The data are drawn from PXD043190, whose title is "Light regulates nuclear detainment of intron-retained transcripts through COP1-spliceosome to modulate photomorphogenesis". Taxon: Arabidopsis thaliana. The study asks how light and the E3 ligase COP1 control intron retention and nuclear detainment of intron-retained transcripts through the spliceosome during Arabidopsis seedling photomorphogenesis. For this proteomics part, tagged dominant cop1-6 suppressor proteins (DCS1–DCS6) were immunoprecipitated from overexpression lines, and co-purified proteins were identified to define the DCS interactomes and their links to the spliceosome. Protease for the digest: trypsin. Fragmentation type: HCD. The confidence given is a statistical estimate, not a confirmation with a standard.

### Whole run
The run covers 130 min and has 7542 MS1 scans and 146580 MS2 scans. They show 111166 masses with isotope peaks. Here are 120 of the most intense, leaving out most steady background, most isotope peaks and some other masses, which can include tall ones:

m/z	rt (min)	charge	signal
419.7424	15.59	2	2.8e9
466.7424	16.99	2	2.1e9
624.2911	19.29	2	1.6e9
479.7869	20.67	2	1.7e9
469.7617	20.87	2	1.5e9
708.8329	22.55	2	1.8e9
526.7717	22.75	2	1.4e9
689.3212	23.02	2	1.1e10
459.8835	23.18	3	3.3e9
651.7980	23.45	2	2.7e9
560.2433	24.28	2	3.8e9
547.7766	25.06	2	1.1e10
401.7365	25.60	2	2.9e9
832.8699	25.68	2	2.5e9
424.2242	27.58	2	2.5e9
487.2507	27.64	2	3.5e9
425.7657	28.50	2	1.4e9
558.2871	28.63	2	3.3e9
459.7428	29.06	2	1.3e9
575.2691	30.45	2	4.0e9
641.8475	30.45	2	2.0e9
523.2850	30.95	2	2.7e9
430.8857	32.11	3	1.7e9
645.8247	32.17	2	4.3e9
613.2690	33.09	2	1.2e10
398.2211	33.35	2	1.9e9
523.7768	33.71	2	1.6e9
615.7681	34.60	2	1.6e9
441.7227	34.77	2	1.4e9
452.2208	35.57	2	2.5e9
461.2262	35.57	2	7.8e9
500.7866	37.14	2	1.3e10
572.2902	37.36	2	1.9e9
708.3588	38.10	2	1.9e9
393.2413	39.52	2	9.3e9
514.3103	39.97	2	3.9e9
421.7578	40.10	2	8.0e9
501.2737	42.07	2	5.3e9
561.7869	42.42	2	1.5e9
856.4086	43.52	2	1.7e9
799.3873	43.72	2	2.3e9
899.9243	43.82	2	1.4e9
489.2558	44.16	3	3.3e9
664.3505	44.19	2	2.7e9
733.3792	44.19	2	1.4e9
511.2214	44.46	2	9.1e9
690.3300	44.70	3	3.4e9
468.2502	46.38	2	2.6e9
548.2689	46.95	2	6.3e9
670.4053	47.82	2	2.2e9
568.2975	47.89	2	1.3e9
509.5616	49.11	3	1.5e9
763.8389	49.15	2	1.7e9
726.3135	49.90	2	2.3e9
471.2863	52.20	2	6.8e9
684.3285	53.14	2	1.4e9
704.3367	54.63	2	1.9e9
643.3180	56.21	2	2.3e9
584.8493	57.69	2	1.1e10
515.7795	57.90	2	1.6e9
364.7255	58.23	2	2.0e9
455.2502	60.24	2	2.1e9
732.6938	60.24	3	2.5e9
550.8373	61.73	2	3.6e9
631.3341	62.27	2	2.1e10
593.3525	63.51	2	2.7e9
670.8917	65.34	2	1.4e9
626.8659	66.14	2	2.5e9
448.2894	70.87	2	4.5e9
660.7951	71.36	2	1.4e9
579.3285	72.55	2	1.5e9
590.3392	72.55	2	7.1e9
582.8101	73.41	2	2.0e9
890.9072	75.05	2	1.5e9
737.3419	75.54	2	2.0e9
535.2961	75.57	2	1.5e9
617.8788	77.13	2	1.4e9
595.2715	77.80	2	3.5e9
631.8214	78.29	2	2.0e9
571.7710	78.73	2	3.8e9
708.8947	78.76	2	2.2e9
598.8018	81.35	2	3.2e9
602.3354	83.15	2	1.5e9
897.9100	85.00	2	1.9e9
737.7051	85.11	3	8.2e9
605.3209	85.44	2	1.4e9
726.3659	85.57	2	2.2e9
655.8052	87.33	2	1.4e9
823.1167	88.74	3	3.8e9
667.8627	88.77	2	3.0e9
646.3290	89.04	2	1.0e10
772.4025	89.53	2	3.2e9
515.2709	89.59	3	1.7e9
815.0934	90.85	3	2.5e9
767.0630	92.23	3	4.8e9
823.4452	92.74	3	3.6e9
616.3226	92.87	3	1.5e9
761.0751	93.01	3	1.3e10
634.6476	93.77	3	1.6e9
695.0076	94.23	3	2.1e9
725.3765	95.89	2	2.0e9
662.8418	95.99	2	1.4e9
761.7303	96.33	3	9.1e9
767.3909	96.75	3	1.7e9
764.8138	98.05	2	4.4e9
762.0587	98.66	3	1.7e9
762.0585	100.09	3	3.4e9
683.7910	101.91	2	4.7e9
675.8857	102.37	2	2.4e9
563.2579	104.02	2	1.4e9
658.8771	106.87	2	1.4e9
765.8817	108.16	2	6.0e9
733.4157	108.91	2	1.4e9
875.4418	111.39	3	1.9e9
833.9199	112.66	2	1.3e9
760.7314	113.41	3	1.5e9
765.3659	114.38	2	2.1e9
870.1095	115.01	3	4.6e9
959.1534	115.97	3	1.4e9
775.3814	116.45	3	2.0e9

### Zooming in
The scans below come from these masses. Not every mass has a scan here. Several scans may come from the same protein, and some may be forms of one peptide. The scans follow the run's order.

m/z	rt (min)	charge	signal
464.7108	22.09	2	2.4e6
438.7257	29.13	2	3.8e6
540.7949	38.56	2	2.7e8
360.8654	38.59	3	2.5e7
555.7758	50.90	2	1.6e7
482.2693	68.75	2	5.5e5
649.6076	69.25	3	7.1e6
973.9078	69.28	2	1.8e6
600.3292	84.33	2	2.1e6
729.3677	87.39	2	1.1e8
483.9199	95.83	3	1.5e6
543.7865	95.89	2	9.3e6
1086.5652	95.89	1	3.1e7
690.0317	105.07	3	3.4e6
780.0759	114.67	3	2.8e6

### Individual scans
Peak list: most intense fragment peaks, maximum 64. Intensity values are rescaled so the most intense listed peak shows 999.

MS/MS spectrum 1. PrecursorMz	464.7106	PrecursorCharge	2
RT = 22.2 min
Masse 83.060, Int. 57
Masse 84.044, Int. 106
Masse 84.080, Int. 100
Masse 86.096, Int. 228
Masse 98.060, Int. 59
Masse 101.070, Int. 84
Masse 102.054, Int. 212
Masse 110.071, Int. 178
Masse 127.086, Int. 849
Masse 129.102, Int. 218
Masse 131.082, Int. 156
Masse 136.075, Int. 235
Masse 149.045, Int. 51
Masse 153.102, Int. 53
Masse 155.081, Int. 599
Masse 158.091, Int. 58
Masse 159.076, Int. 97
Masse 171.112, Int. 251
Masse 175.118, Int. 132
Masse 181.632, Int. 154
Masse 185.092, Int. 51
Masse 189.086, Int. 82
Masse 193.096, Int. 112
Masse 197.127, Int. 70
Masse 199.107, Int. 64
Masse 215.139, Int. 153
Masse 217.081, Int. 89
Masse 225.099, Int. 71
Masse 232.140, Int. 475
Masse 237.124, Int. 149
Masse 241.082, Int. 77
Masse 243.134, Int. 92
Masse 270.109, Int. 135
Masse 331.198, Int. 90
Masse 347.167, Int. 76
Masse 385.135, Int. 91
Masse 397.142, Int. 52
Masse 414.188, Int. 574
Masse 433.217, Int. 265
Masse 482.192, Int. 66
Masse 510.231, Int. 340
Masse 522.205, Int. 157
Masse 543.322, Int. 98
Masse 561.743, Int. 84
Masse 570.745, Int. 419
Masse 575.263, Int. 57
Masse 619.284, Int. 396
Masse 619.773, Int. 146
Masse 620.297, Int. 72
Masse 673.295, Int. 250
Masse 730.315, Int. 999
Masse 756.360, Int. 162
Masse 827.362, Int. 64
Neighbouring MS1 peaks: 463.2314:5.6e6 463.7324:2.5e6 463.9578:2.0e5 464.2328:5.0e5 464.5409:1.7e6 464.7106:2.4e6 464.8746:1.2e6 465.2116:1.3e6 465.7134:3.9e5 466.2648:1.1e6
Rank 1: TPGYYDGR
ID confidence: confident, 99%
Protein: Ribulose bisphosphate carboxylase small subunit 2B, chloroplastic (RBCS-2B, P10797) (or a close relative)
Peak labels: 175.118 -> y1 | 232.140 -> y2 | 347.167 -> y3 | 510.231 -> y4 | 673.295 -> y5 | 730.315 -> y6 | 827.362 -> y7 | 414.188 -> y7(2+) | 199.107 -> b2 | 158.091 -> y1-17 | 171.112 -> a2 | 136.075 -> immonium Y

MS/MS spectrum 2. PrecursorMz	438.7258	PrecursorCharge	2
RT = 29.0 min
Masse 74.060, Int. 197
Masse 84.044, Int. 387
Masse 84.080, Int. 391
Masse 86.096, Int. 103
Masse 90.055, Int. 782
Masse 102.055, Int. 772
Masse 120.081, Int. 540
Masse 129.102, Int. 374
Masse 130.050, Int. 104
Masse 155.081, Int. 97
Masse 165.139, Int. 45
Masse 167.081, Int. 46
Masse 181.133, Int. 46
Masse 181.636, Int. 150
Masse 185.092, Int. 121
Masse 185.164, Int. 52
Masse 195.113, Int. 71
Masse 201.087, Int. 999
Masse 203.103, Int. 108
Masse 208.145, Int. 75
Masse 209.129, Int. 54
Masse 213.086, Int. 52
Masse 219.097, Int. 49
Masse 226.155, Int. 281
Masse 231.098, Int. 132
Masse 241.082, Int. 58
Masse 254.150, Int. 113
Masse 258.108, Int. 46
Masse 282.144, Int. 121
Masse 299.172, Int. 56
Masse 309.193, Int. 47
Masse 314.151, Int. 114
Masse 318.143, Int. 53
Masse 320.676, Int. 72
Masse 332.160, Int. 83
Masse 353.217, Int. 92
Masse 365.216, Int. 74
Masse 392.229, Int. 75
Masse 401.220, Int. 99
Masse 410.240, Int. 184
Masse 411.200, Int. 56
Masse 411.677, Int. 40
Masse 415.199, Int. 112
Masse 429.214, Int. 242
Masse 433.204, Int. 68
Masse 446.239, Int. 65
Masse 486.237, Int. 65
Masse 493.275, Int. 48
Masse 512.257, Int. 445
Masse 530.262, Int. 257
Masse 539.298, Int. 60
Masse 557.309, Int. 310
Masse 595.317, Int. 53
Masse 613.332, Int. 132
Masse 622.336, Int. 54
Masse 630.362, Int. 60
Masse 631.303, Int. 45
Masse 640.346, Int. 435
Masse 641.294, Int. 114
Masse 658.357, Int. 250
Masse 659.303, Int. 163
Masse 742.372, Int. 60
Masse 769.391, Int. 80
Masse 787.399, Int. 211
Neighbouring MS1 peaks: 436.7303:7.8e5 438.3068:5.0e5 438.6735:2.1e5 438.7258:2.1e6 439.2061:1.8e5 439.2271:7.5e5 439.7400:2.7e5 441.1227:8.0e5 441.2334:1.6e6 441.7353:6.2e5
Rank 1: KPPSFTEA
ID confidence: confident, 98%
Protein: Ribulose bisphosphate carboxylase small subunit 2B, chloroplastic (RBCS-2B, P10797) (or a close relative)
Peak labels: 90.055 -> y1 | 219.097 -> y2 | 226.155 -> b2 | 410.240 -> b4 | 557.309 -> b5 | 658.357 -> b6 | 787.399 -> b7 | 201.087 -> y2-18 | 208.145 -> b2-18 | 209.129 -> b2-17 | 392.229 -> b4-18 | 539.298 -> b5-18 | 640.346 -> b6-18 | 320.676 -> b6-18(2+) | 769.391 -> b7-18 | 630.362 -> a6 | 167.081 -> int PS-18 | 185.092 -> int PS | 195.113 -> int PP | 203.103 -> int TE-28 | 213.086 -> int TE-18 | 231.098 -> int TE | 282.144 -> int PPS | 314.151 -> int PSF-18 | 332.160 -> int PSF | 429.214 -> int PPSF | 530.262 -> int PPSFT | 659.303 -> int PPSFTE | 74.060 -> immonium T | 84.044 -> immonium E-18 | 84.080 -> immonium K-17 | 102.055 -> immonium E | 120.081 -> immonium F

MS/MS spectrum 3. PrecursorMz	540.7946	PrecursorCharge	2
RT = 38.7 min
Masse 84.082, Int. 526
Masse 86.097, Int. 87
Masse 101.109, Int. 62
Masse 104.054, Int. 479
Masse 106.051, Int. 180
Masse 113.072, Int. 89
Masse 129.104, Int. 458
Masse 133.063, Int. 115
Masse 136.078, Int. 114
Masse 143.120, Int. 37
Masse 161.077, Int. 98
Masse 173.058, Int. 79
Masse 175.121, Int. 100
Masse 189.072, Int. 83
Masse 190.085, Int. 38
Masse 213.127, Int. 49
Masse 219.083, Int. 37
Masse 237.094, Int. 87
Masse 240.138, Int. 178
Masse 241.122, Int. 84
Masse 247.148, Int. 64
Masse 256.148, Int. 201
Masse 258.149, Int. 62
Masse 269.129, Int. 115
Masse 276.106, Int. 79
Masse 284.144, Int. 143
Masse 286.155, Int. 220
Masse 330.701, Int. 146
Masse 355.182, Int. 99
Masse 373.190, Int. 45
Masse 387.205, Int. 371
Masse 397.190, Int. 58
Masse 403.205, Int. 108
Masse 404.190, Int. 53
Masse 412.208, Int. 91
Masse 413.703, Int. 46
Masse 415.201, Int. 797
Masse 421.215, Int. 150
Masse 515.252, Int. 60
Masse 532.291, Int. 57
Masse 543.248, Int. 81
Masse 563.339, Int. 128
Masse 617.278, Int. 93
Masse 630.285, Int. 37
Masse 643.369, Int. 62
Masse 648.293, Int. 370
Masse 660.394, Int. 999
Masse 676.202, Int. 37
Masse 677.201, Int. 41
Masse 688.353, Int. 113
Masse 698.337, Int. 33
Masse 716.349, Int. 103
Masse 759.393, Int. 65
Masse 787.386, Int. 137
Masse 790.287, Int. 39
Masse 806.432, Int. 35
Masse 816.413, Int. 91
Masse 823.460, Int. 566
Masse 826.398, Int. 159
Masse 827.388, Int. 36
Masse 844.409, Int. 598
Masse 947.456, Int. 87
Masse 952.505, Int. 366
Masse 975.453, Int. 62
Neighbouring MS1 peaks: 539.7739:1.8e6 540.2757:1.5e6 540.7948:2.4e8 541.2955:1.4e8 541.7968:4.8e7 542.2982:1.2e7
Rank 1: KEYPGAFIR
ID confidence: confident, 99%
Protein: Ribulose bisphosphate carboxylase small subunit 2B, chloroplastic (RBCS-2B, P10797) (or a close relative)
Peak labels: 175.121 -> y1 | 563.339 -> y5 | 660.394 -> y6 | 330.701 -> y6(2+) | 823.460 -> y7 | 952.505 -> y8 | 258.149 -> b2 | 421.215 -> b3 | 643.369 -> y6-17 | 806.432 -> y7-17 | 240.138 -> b2-18 | 241.122 -> b2-17 | 403.205 -> b3-18 | 404.190 -> b3-17 | 101.109 -> a1 | 532.291 -> p-17(2+) | 373.190 -> int PGAF | 84.082 -> immonium K-17 | 86.097 -> immonium L/I | 136.078 -> immonium Y

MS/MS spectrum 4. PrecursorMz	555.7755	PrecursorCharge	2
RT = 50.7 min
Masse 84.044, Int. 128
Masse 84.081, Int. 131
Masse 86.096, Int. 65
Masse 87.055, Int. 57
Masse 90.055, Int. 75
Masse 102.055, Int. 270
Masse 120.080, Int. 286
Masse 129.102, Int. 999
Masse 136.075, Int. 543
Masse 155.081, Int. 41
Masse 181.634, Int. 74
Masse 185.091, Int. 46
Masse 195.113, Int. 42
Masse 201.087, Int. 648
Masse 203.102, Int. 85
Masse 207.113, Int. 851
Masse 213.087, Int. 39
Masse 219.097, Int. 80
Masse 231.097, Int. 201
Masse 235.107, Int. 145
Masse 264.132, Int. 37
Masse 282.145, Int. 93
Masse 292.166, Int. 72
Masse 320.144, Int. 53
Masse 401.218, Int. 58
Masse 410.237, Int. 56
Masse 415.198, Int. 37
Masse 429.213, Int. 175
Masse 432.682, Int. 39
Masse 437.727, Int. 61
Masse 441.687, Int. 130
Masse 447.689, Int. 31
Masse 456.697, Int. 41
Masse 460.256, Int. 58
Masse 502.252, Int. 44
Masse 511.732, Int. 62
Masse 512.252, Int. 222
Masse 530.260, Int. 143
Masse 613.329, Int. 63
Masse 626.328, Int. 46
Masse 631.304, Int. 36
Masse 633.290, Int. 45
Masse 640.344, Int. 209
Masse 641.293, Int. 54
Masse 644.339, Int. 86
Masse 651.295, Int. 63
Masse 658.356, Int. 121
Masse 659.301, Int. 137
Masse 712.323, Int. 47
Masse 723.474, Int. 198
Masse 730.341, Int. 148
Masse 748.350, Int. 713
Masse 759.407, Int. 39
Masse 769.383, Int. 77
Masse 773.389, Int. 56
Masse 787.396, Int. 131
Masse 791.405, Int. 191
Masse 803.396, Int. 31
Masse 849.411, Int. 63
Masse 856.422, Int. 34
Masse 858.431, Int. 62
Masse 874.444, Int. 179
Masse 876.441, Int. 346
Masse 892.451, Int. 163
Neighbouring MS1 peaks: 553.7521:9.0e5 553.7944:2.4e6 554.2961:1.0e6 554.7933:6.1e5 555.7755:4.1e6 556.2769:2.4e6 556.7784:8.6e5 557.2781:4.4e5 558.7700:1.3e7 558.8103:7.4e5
Against scan 2, this peptide measures about 234.10 Da heavier. Recurring here: scan 2's y1 and y2. Shifted by that mass: that scan's b2 to 460.256 (b4 here), b4 to 644.339 (b6 here), b5 to 791.405 (b7 here), b6 to 892.451 (b8 here).
Rank 1: AYKPPSFTEA
ID confidence: confident, 99%
Protein: Ribulose bisphosphate carboxylase small subunit 2B, chloroplastic (RBCS-2B, P10797) (or a close relative)
Peak labels: 90.055 -> y1 | 219.097 -> y2 | 320.144 -> y3 | 651.295 -> y6 | 748.350 -> y7 | 876.441 -> y8 | 235.107 -> b2 | 460.256 -> b4 | 644.339 -> b6 | 791.405 -> b7 | 892.451 -> b8 | 201.087 -> y2-18 | 633.290 -> y6-18 | 730.341 -> y7-18 | 858.431 -> y8-18 | 626.328 -> b6-18 | 773.389 -> b7-18 | 874.444 -> b8-18 | 437.727 -> b8-18(2+) | 502.252 -> b9-18(2+) | 207.113 -> a2 | 185.091 -> int PS | 195.113 -> int PP | 203.102 -> int TE-28 | 213.087 -> int TE-18 | 231.097 -> int TE | 264.132 -> int PPS-18 | 282.145 -> int PPS | 292.166 -> int YK | 410.237 -> int KPPS | 429.213 -> int PPSF | 530.260 -> int PPSFT | 659.301 -> int PPSFTE | 84.044 -> immonium E-18 | 84.081 -> immonium K-17 | 102.055 -> immonium E | 120.080 -> immonium F | 136.075 -> immonium Y

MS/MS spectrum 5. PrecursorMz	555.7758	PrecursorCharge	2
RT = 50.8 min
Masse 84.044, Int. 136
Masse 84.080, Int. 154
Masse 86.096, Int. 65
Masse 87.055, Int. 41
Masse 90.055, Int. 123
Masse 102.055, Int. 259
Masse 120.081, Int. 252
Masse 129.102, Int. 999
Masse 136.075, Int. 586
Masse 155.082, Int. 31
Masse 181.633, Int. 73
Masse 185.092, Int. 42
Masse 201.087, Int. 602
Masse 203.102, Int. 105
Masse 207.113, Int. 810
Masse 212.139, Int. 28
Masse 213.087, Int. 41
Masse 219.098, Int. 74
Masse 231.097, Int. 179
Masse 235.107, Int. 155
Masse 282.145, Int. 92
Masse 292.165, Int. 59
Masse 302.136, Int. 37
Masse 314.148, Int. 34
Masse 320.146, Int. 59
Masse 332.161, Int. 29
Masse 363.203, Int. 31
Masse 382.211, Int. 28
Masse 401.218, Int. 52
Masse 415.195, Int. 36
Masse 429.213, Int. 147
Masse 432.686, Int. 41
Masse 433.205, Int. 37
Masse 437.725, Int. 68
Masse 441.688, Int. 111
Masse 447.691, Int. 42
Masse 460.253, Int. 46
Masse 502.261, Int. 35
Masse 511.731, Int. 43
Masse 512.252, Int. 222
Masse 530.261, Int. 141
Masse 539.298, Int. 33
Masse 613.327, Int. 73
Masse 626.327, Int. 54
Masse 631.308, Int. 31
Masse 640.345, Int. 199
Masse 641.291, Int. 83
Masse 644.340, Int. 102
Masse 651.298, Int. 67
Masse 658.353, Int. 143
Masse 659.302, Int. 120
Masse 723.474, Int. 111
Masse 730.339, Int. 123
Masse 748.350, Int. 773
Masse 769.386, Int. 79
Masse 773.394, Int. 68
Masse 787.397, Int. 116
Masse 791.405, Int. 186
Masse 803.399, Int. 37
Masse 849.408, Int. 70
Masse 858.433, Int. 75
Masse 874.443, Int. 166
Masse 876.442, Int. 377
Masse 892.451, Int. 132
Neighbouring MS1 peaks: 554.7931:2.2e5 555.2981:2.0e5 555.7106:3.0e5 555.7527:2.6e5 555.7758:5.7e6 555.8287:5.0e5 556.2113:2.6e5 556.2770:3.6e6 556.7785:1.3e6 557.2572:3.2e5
The same precursor as scan 4 and at about the same time. Recurring here: that scan's b7, b8, y1, y2, y3, y6, y7 and y8.
Rank 1: AYKPPSFTEA
ID confidence: confident, 99%
Protein: Ribulose bisphosphate carboxylase small subunit 2B, chloroplastic (RBCS-2B, P10797) (or a close relative)
Peak labels: 90.055 -> y1 | 219.098 -> y2 | 320.146 -> y3 | 651.298 -> y6 | 748.350 -> y7 | 876.442 -> y8 | 235.107 -> b2 | 363.203 -> b3 | 460.253 -> b4 | 644.340 -> b6 | 791.405 -> b7 | 892.451 -> b8 | 201.087 -> y2-18 | 302.136 -> y3-18 | 730.339 -> y7-18 | 858.433 -> y8-18 | 539.298 -> b5-18 | 626.327 -> b6-18 | 773.394 -> b7-18 | 874.443 -> b8-18 | 437.725 -> b8-18(2+) | 207.113 -> a2 | 185.092 -> int PS | 203.102 -> int TE-28 | 213.087 -> int TE-18 | 231.097 -> int TE | 282.145 -> int PPS | 292.165 -> int YK | 314.148 -> int PSF-18 | 332.161 -> int PSF | 429.213 -> int PPSF | 433.205 -> int PSFT | 530.261 -> int PPSFT | 659.302 -> int PPSFTE | 84.044 -> immonium E-18 | 84.080 -> immonium K-17 | 102.055 -> immonium E | 120.081 -> immonium F | 136.075 -> immonium Y

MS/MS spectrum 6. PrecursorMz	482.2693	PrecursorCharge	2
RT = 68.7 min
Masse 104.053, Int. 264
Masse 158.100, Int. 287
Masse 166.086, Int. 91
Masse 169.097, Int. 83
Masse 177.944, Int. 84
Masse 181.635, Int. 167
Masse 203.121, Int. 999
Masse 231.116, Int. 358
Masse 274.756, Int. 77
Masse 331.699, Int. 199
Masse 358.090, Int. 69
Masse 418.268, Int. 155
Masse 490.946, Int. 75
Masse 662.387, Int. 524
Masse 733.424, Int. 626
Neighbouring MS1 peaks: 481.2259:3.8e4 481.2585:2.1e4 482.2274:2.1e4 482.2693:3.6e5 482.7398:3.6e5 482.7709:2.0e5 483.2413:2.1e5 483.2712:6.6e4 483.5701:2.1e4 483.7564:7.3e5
Rank 1: MVAPFTGLK
ID confidence: likely, 75%
Protein: Ribulose bisphosphate carboxylase small subunit 2B, chloroplastic (RBCS-2B, P10797) (or a close relative), if the peptide is right
Peak labels: 418.268 -> y4 | 662.387 -> y6 | 331.699 -> y6(2+) | 733.424 -> y7 | 231.116 -> b2 | 203.121 -> a2 | 169.097 -> int AP | 104.053 -> immonium M

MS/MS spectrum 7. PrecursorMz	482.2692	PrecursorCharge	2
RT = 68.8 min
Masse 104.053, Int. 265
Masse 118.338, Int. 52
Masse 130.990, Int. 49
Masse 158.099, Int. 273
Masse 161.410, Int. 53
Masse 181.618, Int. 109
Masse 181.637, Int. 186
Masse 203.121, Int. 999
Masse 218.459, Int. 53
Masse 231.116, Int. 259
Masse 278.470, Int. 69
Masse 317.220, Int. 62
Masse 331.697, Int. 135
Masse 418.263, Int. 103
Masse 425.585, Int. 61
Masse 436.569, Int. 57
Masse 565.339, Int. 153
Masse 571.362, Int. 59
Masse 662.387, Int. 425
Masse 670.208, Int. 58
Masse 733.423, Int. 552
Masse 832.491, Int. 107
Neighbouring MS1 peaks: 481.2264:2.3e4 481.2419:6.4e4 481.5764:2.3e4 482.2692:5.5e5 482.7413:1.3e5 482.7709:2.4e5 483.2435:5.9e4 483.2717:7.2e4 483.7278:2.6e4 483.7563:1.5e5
Rank 1: MVAPFTGLK
ID confidence: confident, 99%
Protein: Ribulose bisphosphate carboxylase small subunit 2B, chloroplastic (RBCS-2B, P10797) (or a close relative)
Peak labels: 317.220 -> y3 | 418.263 -> y4 | 565.339 -> y5 | 662.387 -> y6 | 331.697 -> y6(2+) | 733.423 -> y7 | 832.491 -> y8 | 231.116 -> b2 | 203.121 -> a2 | 104.053 -> immonium M

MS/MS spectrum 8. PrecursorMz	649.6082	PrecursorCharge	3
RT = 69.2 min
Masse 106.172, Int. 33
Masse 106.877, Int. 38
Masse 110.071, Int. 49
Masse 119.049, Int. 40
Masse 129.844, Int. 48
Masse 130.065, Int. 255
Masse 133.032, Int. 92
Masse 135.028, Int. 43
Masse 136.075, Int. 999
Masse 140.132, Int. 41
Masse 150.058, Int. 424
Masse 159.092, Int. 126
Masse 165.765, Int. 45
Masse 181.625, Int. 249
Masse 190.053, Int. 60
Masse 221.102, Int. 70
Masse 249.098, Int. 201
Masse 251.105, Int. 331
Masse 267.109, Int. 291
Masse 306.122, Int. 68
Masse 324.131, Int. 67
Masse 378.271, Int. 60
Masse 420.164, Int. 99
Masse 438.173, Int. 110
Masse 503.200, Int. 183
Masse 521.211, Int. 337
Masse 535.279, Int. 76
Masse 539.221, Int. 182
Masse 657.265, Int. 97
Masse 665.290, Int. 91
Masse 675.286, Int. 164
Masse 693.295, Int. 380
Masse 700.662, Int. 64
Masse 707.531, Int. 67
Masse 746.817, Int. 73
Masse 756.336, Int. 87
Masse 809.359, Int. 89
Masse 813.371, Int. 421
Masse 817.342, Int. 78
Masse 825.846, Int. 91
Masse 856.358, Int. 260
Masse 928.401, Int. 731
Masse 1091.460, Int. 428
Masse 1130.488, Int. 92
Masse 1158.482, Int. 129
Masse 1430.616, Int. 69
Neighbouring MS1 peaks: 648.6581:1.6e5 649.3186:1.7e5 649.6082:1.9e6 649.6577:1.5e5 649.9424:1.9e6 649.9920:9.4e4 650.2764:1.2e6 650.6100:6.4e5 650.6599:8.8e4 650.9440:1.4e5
Rank 1: EHGNTPGYYDGRYWTM
ID confidence: confident, 99%
Protein: Ribulose bisphosphate carboxylase small subunit 2B, chloroplastic (RBCS-2B, P10797) (or a close relative)
Peak labels: 150.058 -> y1 | 251.105 -> y2 | 813.371 -> y6 | 928.401 -> y7 | 1091.460 -> y8 | 267.109 -> b2 | 324.131 -> b3 | 438.173 -> b4 | 539.221 -> b5 | 693.295 -> b7 | 856.358 -> b8 | 249.098 -> b2-18 | 306.122 -> b3-18 | 420.164 -> b4-18 | 521.211 -> b5-18 | 675.286 -> b7-18 | 665.290 -> b12-18(2+) | 746.817 -> b13-18(2+) | 110.071 -> immonium H | 136.075 -> immonium Y | 159.092 -> immonium W

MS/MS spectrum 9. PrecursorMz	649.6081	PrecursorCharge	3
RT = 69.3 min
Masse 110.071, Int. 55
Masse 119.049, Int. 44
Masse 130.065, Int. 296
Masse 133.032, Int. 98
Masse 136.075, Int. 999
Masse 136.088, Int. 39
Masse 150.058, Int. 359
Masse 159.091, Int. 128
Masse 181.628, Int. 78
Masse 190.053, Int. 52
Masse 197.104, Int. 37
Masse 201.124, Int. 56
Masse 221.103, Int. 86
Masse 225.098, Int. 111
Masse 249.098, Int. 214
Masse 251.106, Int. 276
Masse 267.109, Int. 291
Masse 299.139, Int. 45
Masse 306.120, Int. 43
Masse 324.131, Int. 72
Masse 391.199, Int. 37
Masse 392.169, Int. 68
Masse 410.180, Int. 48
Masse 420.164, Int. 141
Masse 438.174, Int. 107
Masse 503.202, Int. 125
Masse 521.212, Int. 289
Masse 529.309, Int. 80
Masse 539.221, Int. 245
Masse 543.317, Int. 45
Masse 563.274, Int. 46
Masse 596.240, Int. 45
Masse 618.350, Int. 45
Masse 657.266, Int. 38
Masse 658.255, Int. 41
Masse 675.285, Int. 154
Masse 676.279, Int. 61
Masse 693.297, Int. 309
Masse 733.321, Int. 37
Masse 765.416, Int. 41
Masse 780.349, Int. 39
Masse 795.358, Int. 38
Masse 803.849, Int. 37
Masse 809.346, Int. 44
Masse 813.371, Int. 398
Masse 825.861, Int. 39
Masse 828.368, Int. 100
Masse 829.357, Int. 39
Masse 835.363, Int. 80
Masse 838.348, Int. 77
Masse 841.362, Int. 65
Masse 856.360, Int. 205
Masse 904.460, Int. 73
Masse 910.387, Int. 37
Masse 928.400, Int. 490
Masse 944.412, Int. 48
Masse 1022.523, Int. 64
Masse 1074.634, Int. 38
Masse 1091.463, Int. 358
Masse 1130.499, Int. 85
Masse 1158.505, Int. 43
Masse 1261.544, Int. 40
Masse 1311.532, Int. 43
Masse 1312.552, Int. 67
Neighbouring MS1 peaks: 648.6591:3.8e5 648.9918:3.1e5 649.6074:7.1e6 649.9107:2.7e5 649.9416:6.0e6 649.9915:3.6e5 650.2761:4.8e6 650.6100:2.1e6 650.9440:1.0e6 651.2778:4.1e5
The same precursor as scan 8 and at about the same time. Shared peaks include that scan's b5, b7, b8, y1, y2, y6, y7 and y8.
Rank 1: EHGNTPGYYDGRYWTM
ID confidence: confident, 99%
Protein: Ribulose bisphosphate carboxylase small subunit 2B, chloroplastic (RBCS-2B, P10797) (or a close relative)
Peak labels: 150.058 -> y1 | 251.106 -> y2 | 813.371 -> y6 | 928.400 -> y7 | 1091.463 -> y8 | 267.109 -> b2 | 324.131 -> b3 | 438.174 -> b4 | 539.221 -> b5 | 693.297 -> b7 | 856.360 -> b8 | 596.240 -> b11(2+) | 795.358 -> y6-18 | 910.387 -> y7-18 | 249.098 -> b2-18 | 306.120 -> b3-18 | 420.164 -> b4-18 | 521.212 -> b5-18 | 675.285 -> b7-18 | 838.348 -> b8-18 | 410.180 -> a4 | 828.368 -> a8 | 563.274 -> int GRYW | 110.071 -> immonium H | 136.075 -> immonium Y | 159.091 -> immonium W

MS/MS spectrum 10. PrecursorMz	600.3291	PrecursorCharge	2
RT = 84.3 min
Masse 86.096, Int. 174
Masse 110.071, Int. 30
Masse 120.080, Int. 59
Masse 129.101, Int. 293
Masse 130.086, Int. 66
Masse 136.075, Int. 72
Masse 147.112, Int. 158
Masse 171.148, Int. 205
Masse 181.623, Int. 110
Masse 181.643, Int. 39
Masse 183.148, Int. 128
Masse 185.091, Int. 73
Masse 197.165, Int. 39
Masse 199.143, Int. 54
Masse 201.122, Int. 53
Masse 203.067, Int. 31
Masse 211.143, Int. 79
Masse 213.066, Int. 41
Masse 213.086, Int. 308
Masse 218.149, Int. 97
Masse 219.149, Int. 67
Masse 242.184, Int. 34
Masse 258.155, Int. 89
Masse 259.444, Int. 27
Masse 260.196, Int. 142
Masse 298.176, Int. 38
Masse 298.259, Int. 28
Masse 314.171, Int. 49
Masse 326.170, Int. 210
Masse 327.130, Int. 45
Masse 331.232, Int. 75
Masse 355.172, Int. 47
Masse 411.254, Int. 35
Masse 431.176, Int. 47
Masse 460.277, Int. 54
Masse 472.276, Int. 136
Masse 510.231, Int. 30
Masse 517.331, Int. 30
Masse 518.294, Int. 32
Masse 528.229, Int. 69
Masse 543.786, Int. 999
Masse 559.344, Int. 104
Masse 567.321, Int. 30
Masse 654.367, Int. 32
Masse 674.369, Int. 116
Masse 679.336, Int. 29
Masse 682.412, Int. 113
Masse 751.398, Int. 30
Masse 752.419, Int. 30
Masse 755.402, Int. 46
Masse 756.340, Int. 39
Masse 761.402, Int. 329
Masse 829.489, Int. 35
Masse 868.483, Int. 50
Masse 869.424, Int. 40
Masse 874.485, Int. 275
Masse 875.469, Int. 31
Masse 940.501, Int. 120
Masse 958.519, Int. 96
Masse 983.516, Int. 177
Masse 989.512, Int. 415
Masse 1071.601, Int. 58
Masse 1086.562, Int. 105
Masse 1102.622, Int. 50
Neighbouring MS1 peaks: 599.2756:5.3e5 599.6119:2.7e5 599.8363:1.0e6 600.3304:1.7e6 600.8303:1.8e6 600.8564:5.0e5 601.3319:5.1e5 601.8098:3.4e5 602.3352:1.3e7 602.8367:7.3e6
Rank 1: LPDLSDVELAK
ID confidence: confident, 99%
Protein: Ribulose bisphosphate carboxylase small subunit 2B, chloroplastic (RBCS-2B, P10797) (or a close relative)
Peak labels: 147.112 -> y1 | 218.149 -> y2 | 331.232 -> y3 | 460.277 -> y4 | 559.344 -> y5 | 674.369 -> y6 | 761.402 -> y7 | 874.485 -> y8 | 989.512 -> y9 | 1086.562 -> y10 | 543.786 -> y10(2+) | 211.143 -> b2 | 326.170 -> b3 | 869.424 -> b8 | 129.101 -> y1-18 | 130.086 -> y1-17 | 201.122 -> y2-17 | 183.148 -> a2 | 298.176 -> a3 | 185.091 -> int PD-28 | 203.067 -> int SD | 213.086 -> int PD | 314.171 -> int ELA | 431.176 -> int DLSD | 528.229 -> int PDLSD | 86.096 -> immonium L/I

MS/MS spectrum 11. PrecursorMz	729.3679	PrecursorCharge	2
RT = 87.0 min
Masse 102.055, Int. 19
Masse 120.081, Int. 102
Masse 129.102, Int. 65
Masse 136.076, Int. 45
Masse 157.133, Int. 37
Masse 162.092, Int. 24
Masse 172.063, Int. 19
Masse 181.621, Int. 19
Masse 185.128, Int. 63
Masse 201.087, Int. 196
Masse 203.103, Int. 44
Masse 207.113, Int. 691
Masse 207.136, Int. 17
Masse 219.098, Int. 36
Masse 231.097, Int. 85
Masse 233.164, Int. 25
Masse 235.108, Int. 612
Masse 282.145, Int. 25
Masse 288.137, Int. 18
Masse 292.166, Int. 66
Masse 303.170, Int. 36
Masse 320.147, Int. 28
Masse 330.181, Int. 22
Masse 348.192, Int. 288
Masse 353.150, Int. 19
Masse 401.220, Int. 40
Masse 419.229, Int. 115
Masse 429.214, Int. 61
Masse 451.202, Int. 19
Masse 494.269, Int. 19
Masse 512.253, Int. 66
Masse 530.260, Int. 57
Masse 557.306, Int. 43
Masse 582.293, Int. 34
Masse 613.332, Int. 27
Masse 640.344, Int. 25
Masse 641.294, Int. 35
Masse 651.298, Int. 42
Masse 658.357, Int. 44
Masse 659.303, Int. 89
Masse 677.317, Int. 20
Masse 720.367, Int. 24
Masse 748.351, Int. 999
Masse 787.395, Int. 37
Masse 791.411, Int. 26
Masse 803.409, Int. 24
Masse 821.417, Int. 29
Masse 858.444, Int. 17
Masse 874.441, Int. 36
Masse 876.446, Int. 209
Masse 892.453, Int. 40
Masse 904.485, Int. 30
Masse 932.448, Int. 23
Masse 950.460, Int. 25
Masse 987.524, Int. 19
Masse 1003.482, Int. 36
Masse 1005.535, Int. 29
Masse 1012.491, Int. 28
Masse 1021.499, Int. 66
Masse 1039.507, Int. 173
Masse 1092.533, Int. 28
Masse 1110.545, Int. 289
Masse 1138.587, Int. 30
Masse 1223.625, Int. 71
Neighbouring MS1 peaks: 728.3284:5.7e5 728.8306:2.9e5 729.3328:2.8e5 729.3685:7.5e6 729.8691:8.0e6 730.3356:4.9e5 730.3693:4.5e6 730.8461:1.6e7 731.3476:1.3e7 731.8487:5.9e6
Compared with scan 5, the neutral mass is about 347.18 Da heavier. Recurring here: scan 5's y2, y3, y6, y7 and y8. Moved by the same mass: that scan's b2 to 582.293 (b5 here), b7 to 1138.587 (b10 here).
Rank 1: SFIAYKPPSFTEA
ID confidence: confident, 99%
Protein: Ribulose bisphosphate carboxylase small subunit 2B, chloroplastic (RBCS-2B, P10797) (or a close relative)
Peak labels: 219.098 -> y2 | 320.147 -> y3 | 651.298 -> y6 | 748.351 -> y7 | 876.446 -> y8 | 1039.507 -> y9 | 1110.545 -> y10 | 1223.625 -> y11 | 235.108 -> b2 | 348.192 -> b3 | 419.229 -> b4 | 582.293 -> b5 | 904.485 -> b8 | 1138.587 -> b10 | 201.087 -> y2-18 | 1021.499 -> y9-18 | 1092.533 -> y10-18 | 330.181 -> b3-18 | 401.220 -> b4-18 | 207.113 -> a2 | 720.367 -> p-18(2+) | 157.133 -> int IA-28 | 185.128 -> int IA | 203.103 -> int TE-28 | 231.097 -> int TE | 282.145 -> int PPS | 292.166 -> int YK | 429.214 -> int PPSF | 530.260 -> int PPSFT | 659.303 -> int PPSFTE | 102.055 -> immonium E | 120.081 -> immonium F | 136.076 -> immonium Y

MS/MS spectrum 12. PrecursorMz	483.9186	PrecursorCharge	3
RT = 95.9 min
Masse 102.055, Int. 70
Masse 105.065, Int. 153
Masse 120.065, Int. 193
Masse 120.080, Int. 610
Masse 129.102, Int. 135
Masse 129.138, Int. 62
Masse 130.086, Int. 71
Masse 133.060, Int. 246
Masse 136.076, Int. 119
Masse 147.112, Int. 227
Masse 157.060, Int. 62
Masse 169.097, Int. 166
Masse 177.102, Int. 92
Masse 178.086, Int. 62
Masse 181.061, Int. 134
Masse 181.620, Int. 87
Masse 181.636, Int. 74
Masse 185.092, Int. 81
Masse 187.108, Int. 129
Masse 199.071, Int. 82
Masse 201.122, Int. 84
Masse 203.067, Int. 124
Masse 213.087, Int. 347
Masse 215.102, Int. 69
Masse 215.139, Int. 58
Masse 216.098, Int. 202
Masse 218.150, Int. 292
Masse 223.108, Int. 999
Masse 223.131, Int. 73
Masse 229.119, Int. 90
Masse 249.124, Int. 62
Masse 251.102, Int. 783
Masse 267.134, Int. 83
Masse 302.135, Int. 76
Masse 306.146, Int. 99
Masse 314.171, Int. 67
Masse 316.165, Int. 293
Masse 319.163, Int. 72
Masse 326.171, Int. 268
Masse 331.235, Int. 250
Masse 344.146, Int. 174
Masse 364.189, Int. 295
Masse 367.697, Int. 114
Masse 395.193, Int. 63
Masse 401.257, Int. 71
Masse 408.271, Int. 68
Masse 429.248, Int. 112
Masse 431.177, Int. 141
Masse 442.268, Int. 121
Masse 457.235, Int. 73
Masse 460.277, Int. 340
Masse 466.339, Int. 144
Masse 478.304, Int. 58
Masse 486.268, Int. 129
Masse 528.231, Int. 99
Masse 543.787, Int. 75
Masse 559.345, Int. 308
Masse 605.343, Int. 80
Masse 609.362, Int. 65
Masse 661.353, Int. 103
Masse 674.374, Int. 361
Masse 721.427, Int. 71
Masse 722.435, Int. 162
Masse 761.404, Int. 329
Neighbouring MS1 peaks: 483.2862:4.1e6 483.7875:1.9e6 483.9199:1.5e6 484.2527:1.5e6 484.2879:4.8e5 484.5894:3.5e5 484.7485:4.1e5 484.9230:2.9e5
Relative to scan 10, the neutral mass is about 250.09 Da heavier. The peaks in common include that scan's y1, y2, y3, y4, y5, y6, y7 and y10(2+).
Rank 1: SYLPDLSDVELAK
ID confidence: confident, 99%
Protein: Ribulose bisphosphate carboxylase small subunit 2B, chloroplastic (RBCS-2B, P10797) (or a close relative)
Peak labels: 147.112 -> y1 | 218.150 -> y2 | 331.235 -> y3 | 460.277 -> y4 | 559.345 -> y5 | 674.374 -> y6 | 761.404 -> y7 | 543.787 -> y10(2+) | 251.102 -> b2 | 364.189 -> b3 | 129.102 -> y1-18 | 130.086 -> y1-17 | 201.122 -> y2-17 | 442.268 -> y4-18 | 223.108 -> a2 | 185.092 -> int PD-28 | 187.108 -> int DV-28 | 203.067 -> int SD | 213.087 -> int PD | 215.102 -> int DV | 229.119 -> int DL | 302.135 -> int SDV | 314.171 -> int ELA | 326.171 -> int LPD | 344.146 -> int DVE | 431.177 -> int DLSD | 528.231 -> int PDLSD | 102.055 -> immonium E | 136.076 -> immonium Y

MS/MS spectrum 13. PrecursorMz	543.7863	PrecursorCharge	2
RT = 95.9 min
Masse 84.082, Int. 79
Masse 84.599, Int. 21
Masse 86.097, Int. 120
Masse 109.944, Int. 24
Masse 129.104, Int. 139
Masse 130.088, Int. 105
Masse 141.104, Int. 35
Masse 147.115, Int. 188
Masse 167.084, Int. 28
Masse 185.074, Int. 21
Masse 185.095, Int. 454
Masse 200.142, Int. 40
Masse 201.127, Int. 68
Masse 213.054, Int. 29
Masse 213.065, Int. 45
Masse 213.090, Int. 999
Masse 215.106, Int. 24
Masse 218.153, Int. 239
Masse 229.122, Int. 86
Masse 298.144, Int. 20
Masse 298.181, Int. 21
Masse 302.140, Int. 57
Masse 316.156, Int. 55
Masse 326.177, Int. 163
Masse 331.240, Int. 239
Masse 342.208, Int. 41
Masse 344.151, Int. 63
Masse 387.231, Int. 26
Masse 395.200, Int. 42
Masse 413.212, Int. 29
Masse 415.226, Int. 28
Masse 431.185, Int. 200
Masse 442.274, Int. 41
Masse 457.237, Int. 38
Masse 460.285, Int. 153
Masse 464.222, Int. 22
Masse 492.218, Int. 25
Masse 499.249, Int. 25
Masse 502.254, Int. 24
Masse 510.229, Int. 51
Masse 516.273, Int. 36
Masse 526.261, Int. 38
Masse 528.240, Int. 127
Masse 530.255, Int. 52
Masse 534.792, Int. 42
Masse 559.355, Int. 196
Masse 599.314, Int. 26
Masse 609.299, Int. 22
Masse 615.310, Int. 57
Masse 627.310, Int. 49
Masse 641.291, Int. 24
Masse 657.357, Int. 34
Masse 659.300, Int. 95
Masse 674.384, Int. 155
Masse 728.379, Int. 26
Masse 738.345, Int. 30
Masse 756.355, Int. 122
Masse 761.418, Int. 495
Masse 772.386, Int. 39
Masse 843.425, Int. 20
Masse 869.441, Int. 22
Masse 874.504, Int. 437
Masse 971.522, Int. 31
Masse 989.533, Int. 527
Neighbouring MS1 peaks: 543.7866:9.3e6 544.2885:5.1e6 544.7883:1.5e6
Compared with scan 10, the neutral mass is about 113.09 Da lighter. The peaks in common include scan 10's y2, y3, y4, y5, y6, y7, y8 and y9. Shifted by that mass: scan 10's b3 to 213.090 (b2 here), b8 to 756.355 (b7 here).
Rank 1: PDLSDVELAK
ID confidence: confident, 99%
Protein: Ribulose bisphosphate carboxylase small subunit 2B, chloroplastic (RBCS-2B, P10797) (or a close relative)
Peak labels: 147.115 -> y1 | 218.153 -> y2 | 331.240 -> y3 | 460.285 -> y4 | 559.355 -> y5 | 674.384 -> y6 | 761.418 -> y7 | 874.504 -> y8 | 989.533 -> y9 | 213.090 -> b2 | 326.177 -> b3 | 413.212 -> b4 | 528.240 -> b5 | 627.310 -> b6 | 756.355 -> b7 | 869.441 -> b8 | 129.104 -> y1-18 | 130.088 -> y1-17 | 200.142 -> y2-18 | 201.127 -> y2-17 | 442.274 -> y4-18 | 657.357 -> y6-17 | 971.522 -> y9-18 | 395.200 -> b4-18 | 510.229 -> b5-18 | 609.299 -> b6-18 | 738.345 -> b7-18 | 185.095 -> a2 | 298.181 -> a3 | 599.314 -> a6 | 534.792 -> p-18(2+) | 215.106 -> int DV | 229.122 -> int DL | 298.144 -> int DLS-18 | 302.140 -> int SDV | 316.156 -> int DLS | 342.208 -> int VEL | 344.151 -> int DVE | 415.226 -> int LSDV | 431.185 -> int DLSD | 457.237 -> int DVEL | 84.082 -> immonium K-17 | 86.097 -> immonium L/I

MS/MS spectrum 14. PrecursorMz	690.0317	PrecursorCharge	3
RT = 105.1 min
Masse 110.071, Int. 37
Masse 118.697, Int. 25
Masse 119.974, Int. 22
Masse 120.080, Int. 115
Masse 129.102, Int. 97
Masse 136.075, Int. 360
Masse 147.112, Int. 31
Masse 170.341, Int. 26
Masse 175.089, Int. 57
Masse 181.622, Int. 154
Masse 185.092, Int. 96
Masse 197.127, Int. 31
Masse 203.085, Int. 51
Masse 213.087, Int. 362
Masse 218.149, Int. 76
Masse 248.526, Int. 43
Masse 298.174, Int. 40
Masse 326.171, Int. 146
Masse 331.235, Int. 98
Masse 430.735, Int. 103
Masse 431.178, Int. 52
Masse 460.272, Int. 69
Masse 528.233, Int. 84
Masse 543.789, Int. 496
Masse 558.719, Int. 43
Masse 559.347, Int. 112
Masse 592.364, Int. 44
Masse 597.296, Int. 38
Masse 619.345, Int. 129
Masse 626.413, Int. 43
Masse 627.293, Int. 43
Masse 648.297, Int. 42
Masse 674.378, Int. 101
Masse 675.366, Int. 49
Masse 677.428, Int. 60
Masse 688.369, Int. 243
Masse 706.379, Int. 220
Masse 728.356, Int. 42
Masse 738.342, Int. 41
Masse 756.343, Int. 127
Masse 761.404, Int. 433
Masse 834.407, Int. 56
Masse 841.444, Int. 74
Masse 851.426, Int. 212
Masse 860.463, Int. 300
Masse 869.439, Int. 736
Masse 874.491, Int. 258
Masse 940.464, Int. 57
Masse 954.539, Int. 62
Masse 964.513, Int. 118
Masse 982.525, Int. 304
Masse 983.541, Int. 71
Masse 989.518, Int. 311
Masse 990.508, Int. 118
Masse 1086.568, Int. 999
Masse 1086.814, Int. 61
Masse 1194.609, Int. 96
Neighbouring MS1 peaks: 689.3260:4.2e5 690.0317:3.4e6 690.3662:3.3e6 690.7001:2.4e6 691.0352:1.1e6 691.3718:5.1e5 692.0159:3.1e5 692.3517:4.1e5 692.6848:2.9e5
Relative to scan 12, the neutral mass is about 618.34 Da heavier. Recurring here: scan 12's y1, y2, y3, y4, y5, y6, y7 and y10(2+). Shifted by that mass: that scan's b2 to 869.439 (b7 here), b3 to 982.525 (b8 here).
Rank 1: KFETLSYLPDLSDVELAK
ID confidence: confident, 99%
Protein: Ribulose bisphosphate carboxylase small subunit 2B, chloroplastic (RBCS-2B, P10797) (or a close relative)
Peak labels: 147.112 -> y1 | 218.149 -> y2 | 331.235 -> y3 | 460.272 -> y4 | 559.347 -> y5 | 674.378 -> y6 | 761.404 -> y7 | 874.491 -> y8 | 989.518 -> y9 | 1086.568 -> y10 | 543.789 -> y10(2+) | 619.345 -> b5 | 706.379 -> b6 | 869.439 -> b7 | 982.525 -> b8 | 1194.609 -> b10 | 129.102 -> y1-18 | 688.369 -> b6-18 | 851.426 -> b7-18 | 964.513 -> b8-18 | 841.444 -> a7 | 185.092 -> int PD-28 | 213.087 -> int PD | 326.171 -> int LPD | 431.178 -> int DLSD | 528.233 -> int PDLSD | 120.080 -> immonium F | 136.075 -> immonium Y

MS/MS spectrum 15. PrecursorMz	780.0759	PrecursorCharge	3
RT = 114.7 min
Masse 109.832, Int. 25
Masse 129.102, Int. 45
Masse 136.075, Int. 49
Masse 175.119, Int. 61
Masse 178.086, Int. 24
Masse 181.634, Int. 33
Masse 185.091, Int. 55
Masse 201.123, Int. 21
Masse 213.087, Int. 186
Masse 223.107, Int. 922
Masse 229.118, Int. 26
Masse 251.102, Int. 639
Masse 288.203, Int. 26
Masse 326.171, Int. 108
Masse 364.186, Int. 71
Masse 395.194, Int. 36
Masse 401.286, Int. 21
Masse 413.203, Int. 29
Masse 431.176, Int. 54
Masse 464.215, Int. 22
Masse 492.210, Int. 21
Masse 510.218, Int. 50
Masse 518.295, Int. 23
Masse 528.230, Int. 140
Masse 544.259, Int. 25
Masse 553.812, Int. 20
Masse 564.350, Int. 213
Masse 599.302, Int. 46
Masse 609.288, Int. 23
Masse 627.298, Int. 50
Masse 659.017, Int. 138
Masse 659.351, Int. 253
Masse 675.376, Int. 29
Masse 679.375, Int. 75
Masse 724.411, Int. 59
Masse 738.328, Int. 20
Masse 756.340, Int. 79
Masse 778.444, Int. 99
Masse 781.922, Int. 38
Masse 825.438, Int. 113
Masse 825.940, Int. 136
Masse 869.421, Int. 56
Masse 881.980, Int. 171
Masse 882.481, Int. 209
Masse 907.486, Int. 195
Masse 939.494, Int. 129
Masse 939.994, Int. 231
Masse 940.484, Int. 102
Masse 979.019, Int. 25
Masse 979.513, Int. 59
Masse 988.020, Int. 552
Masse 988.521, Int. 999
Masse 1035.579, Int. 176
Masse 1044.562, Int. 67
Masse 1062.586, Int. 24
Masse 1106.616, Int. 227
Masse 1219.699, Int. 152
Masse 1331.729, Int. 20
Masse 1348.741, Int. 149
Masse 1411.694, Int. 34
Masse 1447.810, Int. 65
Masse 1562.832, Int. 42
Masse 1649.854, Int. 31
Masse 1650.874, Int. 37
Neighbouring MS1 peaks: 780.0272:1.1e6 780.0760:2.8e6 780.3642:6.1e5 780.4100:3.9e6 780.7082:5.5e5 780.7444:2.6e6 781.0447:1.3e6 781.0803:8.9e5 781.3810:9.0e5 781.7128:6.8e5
Against scan 12, this peptide measures about 888.47 Da heavier. Shared peaks include that scan's b2 and b3. Moved by the same mass: that scan's y1 to 1035.579 (y8 here), y2 to 1106.616 (y9 here), y3 to 1219.699 (y10 here), y4 to 1348.741 (y11 here), y5 to 1447.810 (y12 here).
Rank 1: SYLPDLSDVELAKEVDYLLR
ID confidence: confident, 99%
Protein: Ribulose bisphosphate carboxylase small subunit 2B, chloroplastic (RBCS-2B, P10797) (or a close relative)
Peak labels: 175.119 -> y1 | 288.203 -> y2 | 401.286 -> y3 | 564.350 -> y4 | 679.375 -> y5 | 778.444 -> y6 | 907.486 -> y7 | 1035.579 -> y8 | 518.295 -> y8(2+) | 1106.616 -> y9 | 553.812 -> y9(2+) | 1219.699 -> y10 | 1348.741 -> y11 | 1447.810 -> y12 | 724.411 -> y12(2+) | 1562.832 -> y13 | 781.922 -> y13(2+) | 825.438 -> y14(2+) | 881.980 -> y15(2+) | 939.494 -> y16(2+) | 988.020 -> y17(2+) | 659.017 -> y17(3+) | 1044.562 -> y18(2+) | 251.102 -> b2 | 364.186 -> b3 | 979.019 -> y17-18(2+) | 979.513 -> y17-17(2+) | 223.107 -> a2 | 185.091 -> int PD-28 | 201.123 -> int LS | 213.087 -> int PD | 229.118 -> int DL | 326.171 -> int LPD | 413.203 -> int PDLS | 431.176 -> int DLSD | 528.230 -> int PDLSD | 627.298 -> int PDLSDV | 136.075 -> immonium Y | 659.351 -> y17(3+) 13C | 825.940 -> y14(2+) 13C | 882.481 -> y15(2+) 13C | 939.994 -> y16(2+) 13C | 988.521 -> y17(2+) 13C

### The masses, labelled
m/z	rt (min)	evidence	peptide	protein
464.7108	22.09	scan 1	TPGYYDGR	RBCS-2B (or a close relative)
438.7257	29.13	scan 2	KPPSFTEA	RBCS-2B (or a close relative)
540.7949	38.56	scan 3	KEYPGAFIR	RBCS-2B (or a close relative)
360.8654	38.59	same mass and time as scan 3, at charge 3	KEYPGAFIR	RBCS-2B (or a close relative)
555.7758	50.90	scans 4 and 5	AYKPPSFTEA	RBCS-2B (or a close relative)
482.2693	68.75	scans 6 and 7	MVAPFTGLK	RBCS-2B (or a close relative)
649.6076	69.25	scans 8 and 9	EHGNTPGYYDGRYWTM	RBCS-2B (or a close relative)
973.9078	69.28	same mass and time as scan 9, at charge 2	EHGNTPGYYDGRYWTM	RBCS-2B (or a close relative)
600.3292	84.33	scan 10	LPDLSDVELAK	RBCS-2B (or a close relative)
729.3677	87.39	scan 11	SFIAYKPPSFTEA	RBCS-2B (or a close relative)
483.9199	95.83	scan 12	SYLPDLSDVELAK	RBCS-2B (or a close relative)
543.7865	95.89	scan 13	PDLSDVELAK	RBCS-2B (or a close relative)
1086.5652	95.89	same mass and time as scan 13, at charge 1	PDLSDVELAK	RBCS-2B (or a close relative)
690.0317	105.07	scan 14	KFETLSYLPDLSDVELAK	RBCS-2B (or a close relative)
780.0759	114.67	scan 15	SYLPDLSDVELAKEVDYLLR	RBCS-2B (or a close relative)

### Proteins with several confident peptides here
- Scans 1, 2, 3, 4, 5, 7, 8, 9, 10, 11, 12, 13, 14 and 15: 12 peptides of Ribulose bisphosphate carboxylase small subunit 2B, chloroplastic (RBCS-2B, P10797). These scans cover residues 20-28, 66-90, 109-124, 147-155 and 169-181 of its 181 residues. Each could also come from a close relative. Scan 6 may belong here too.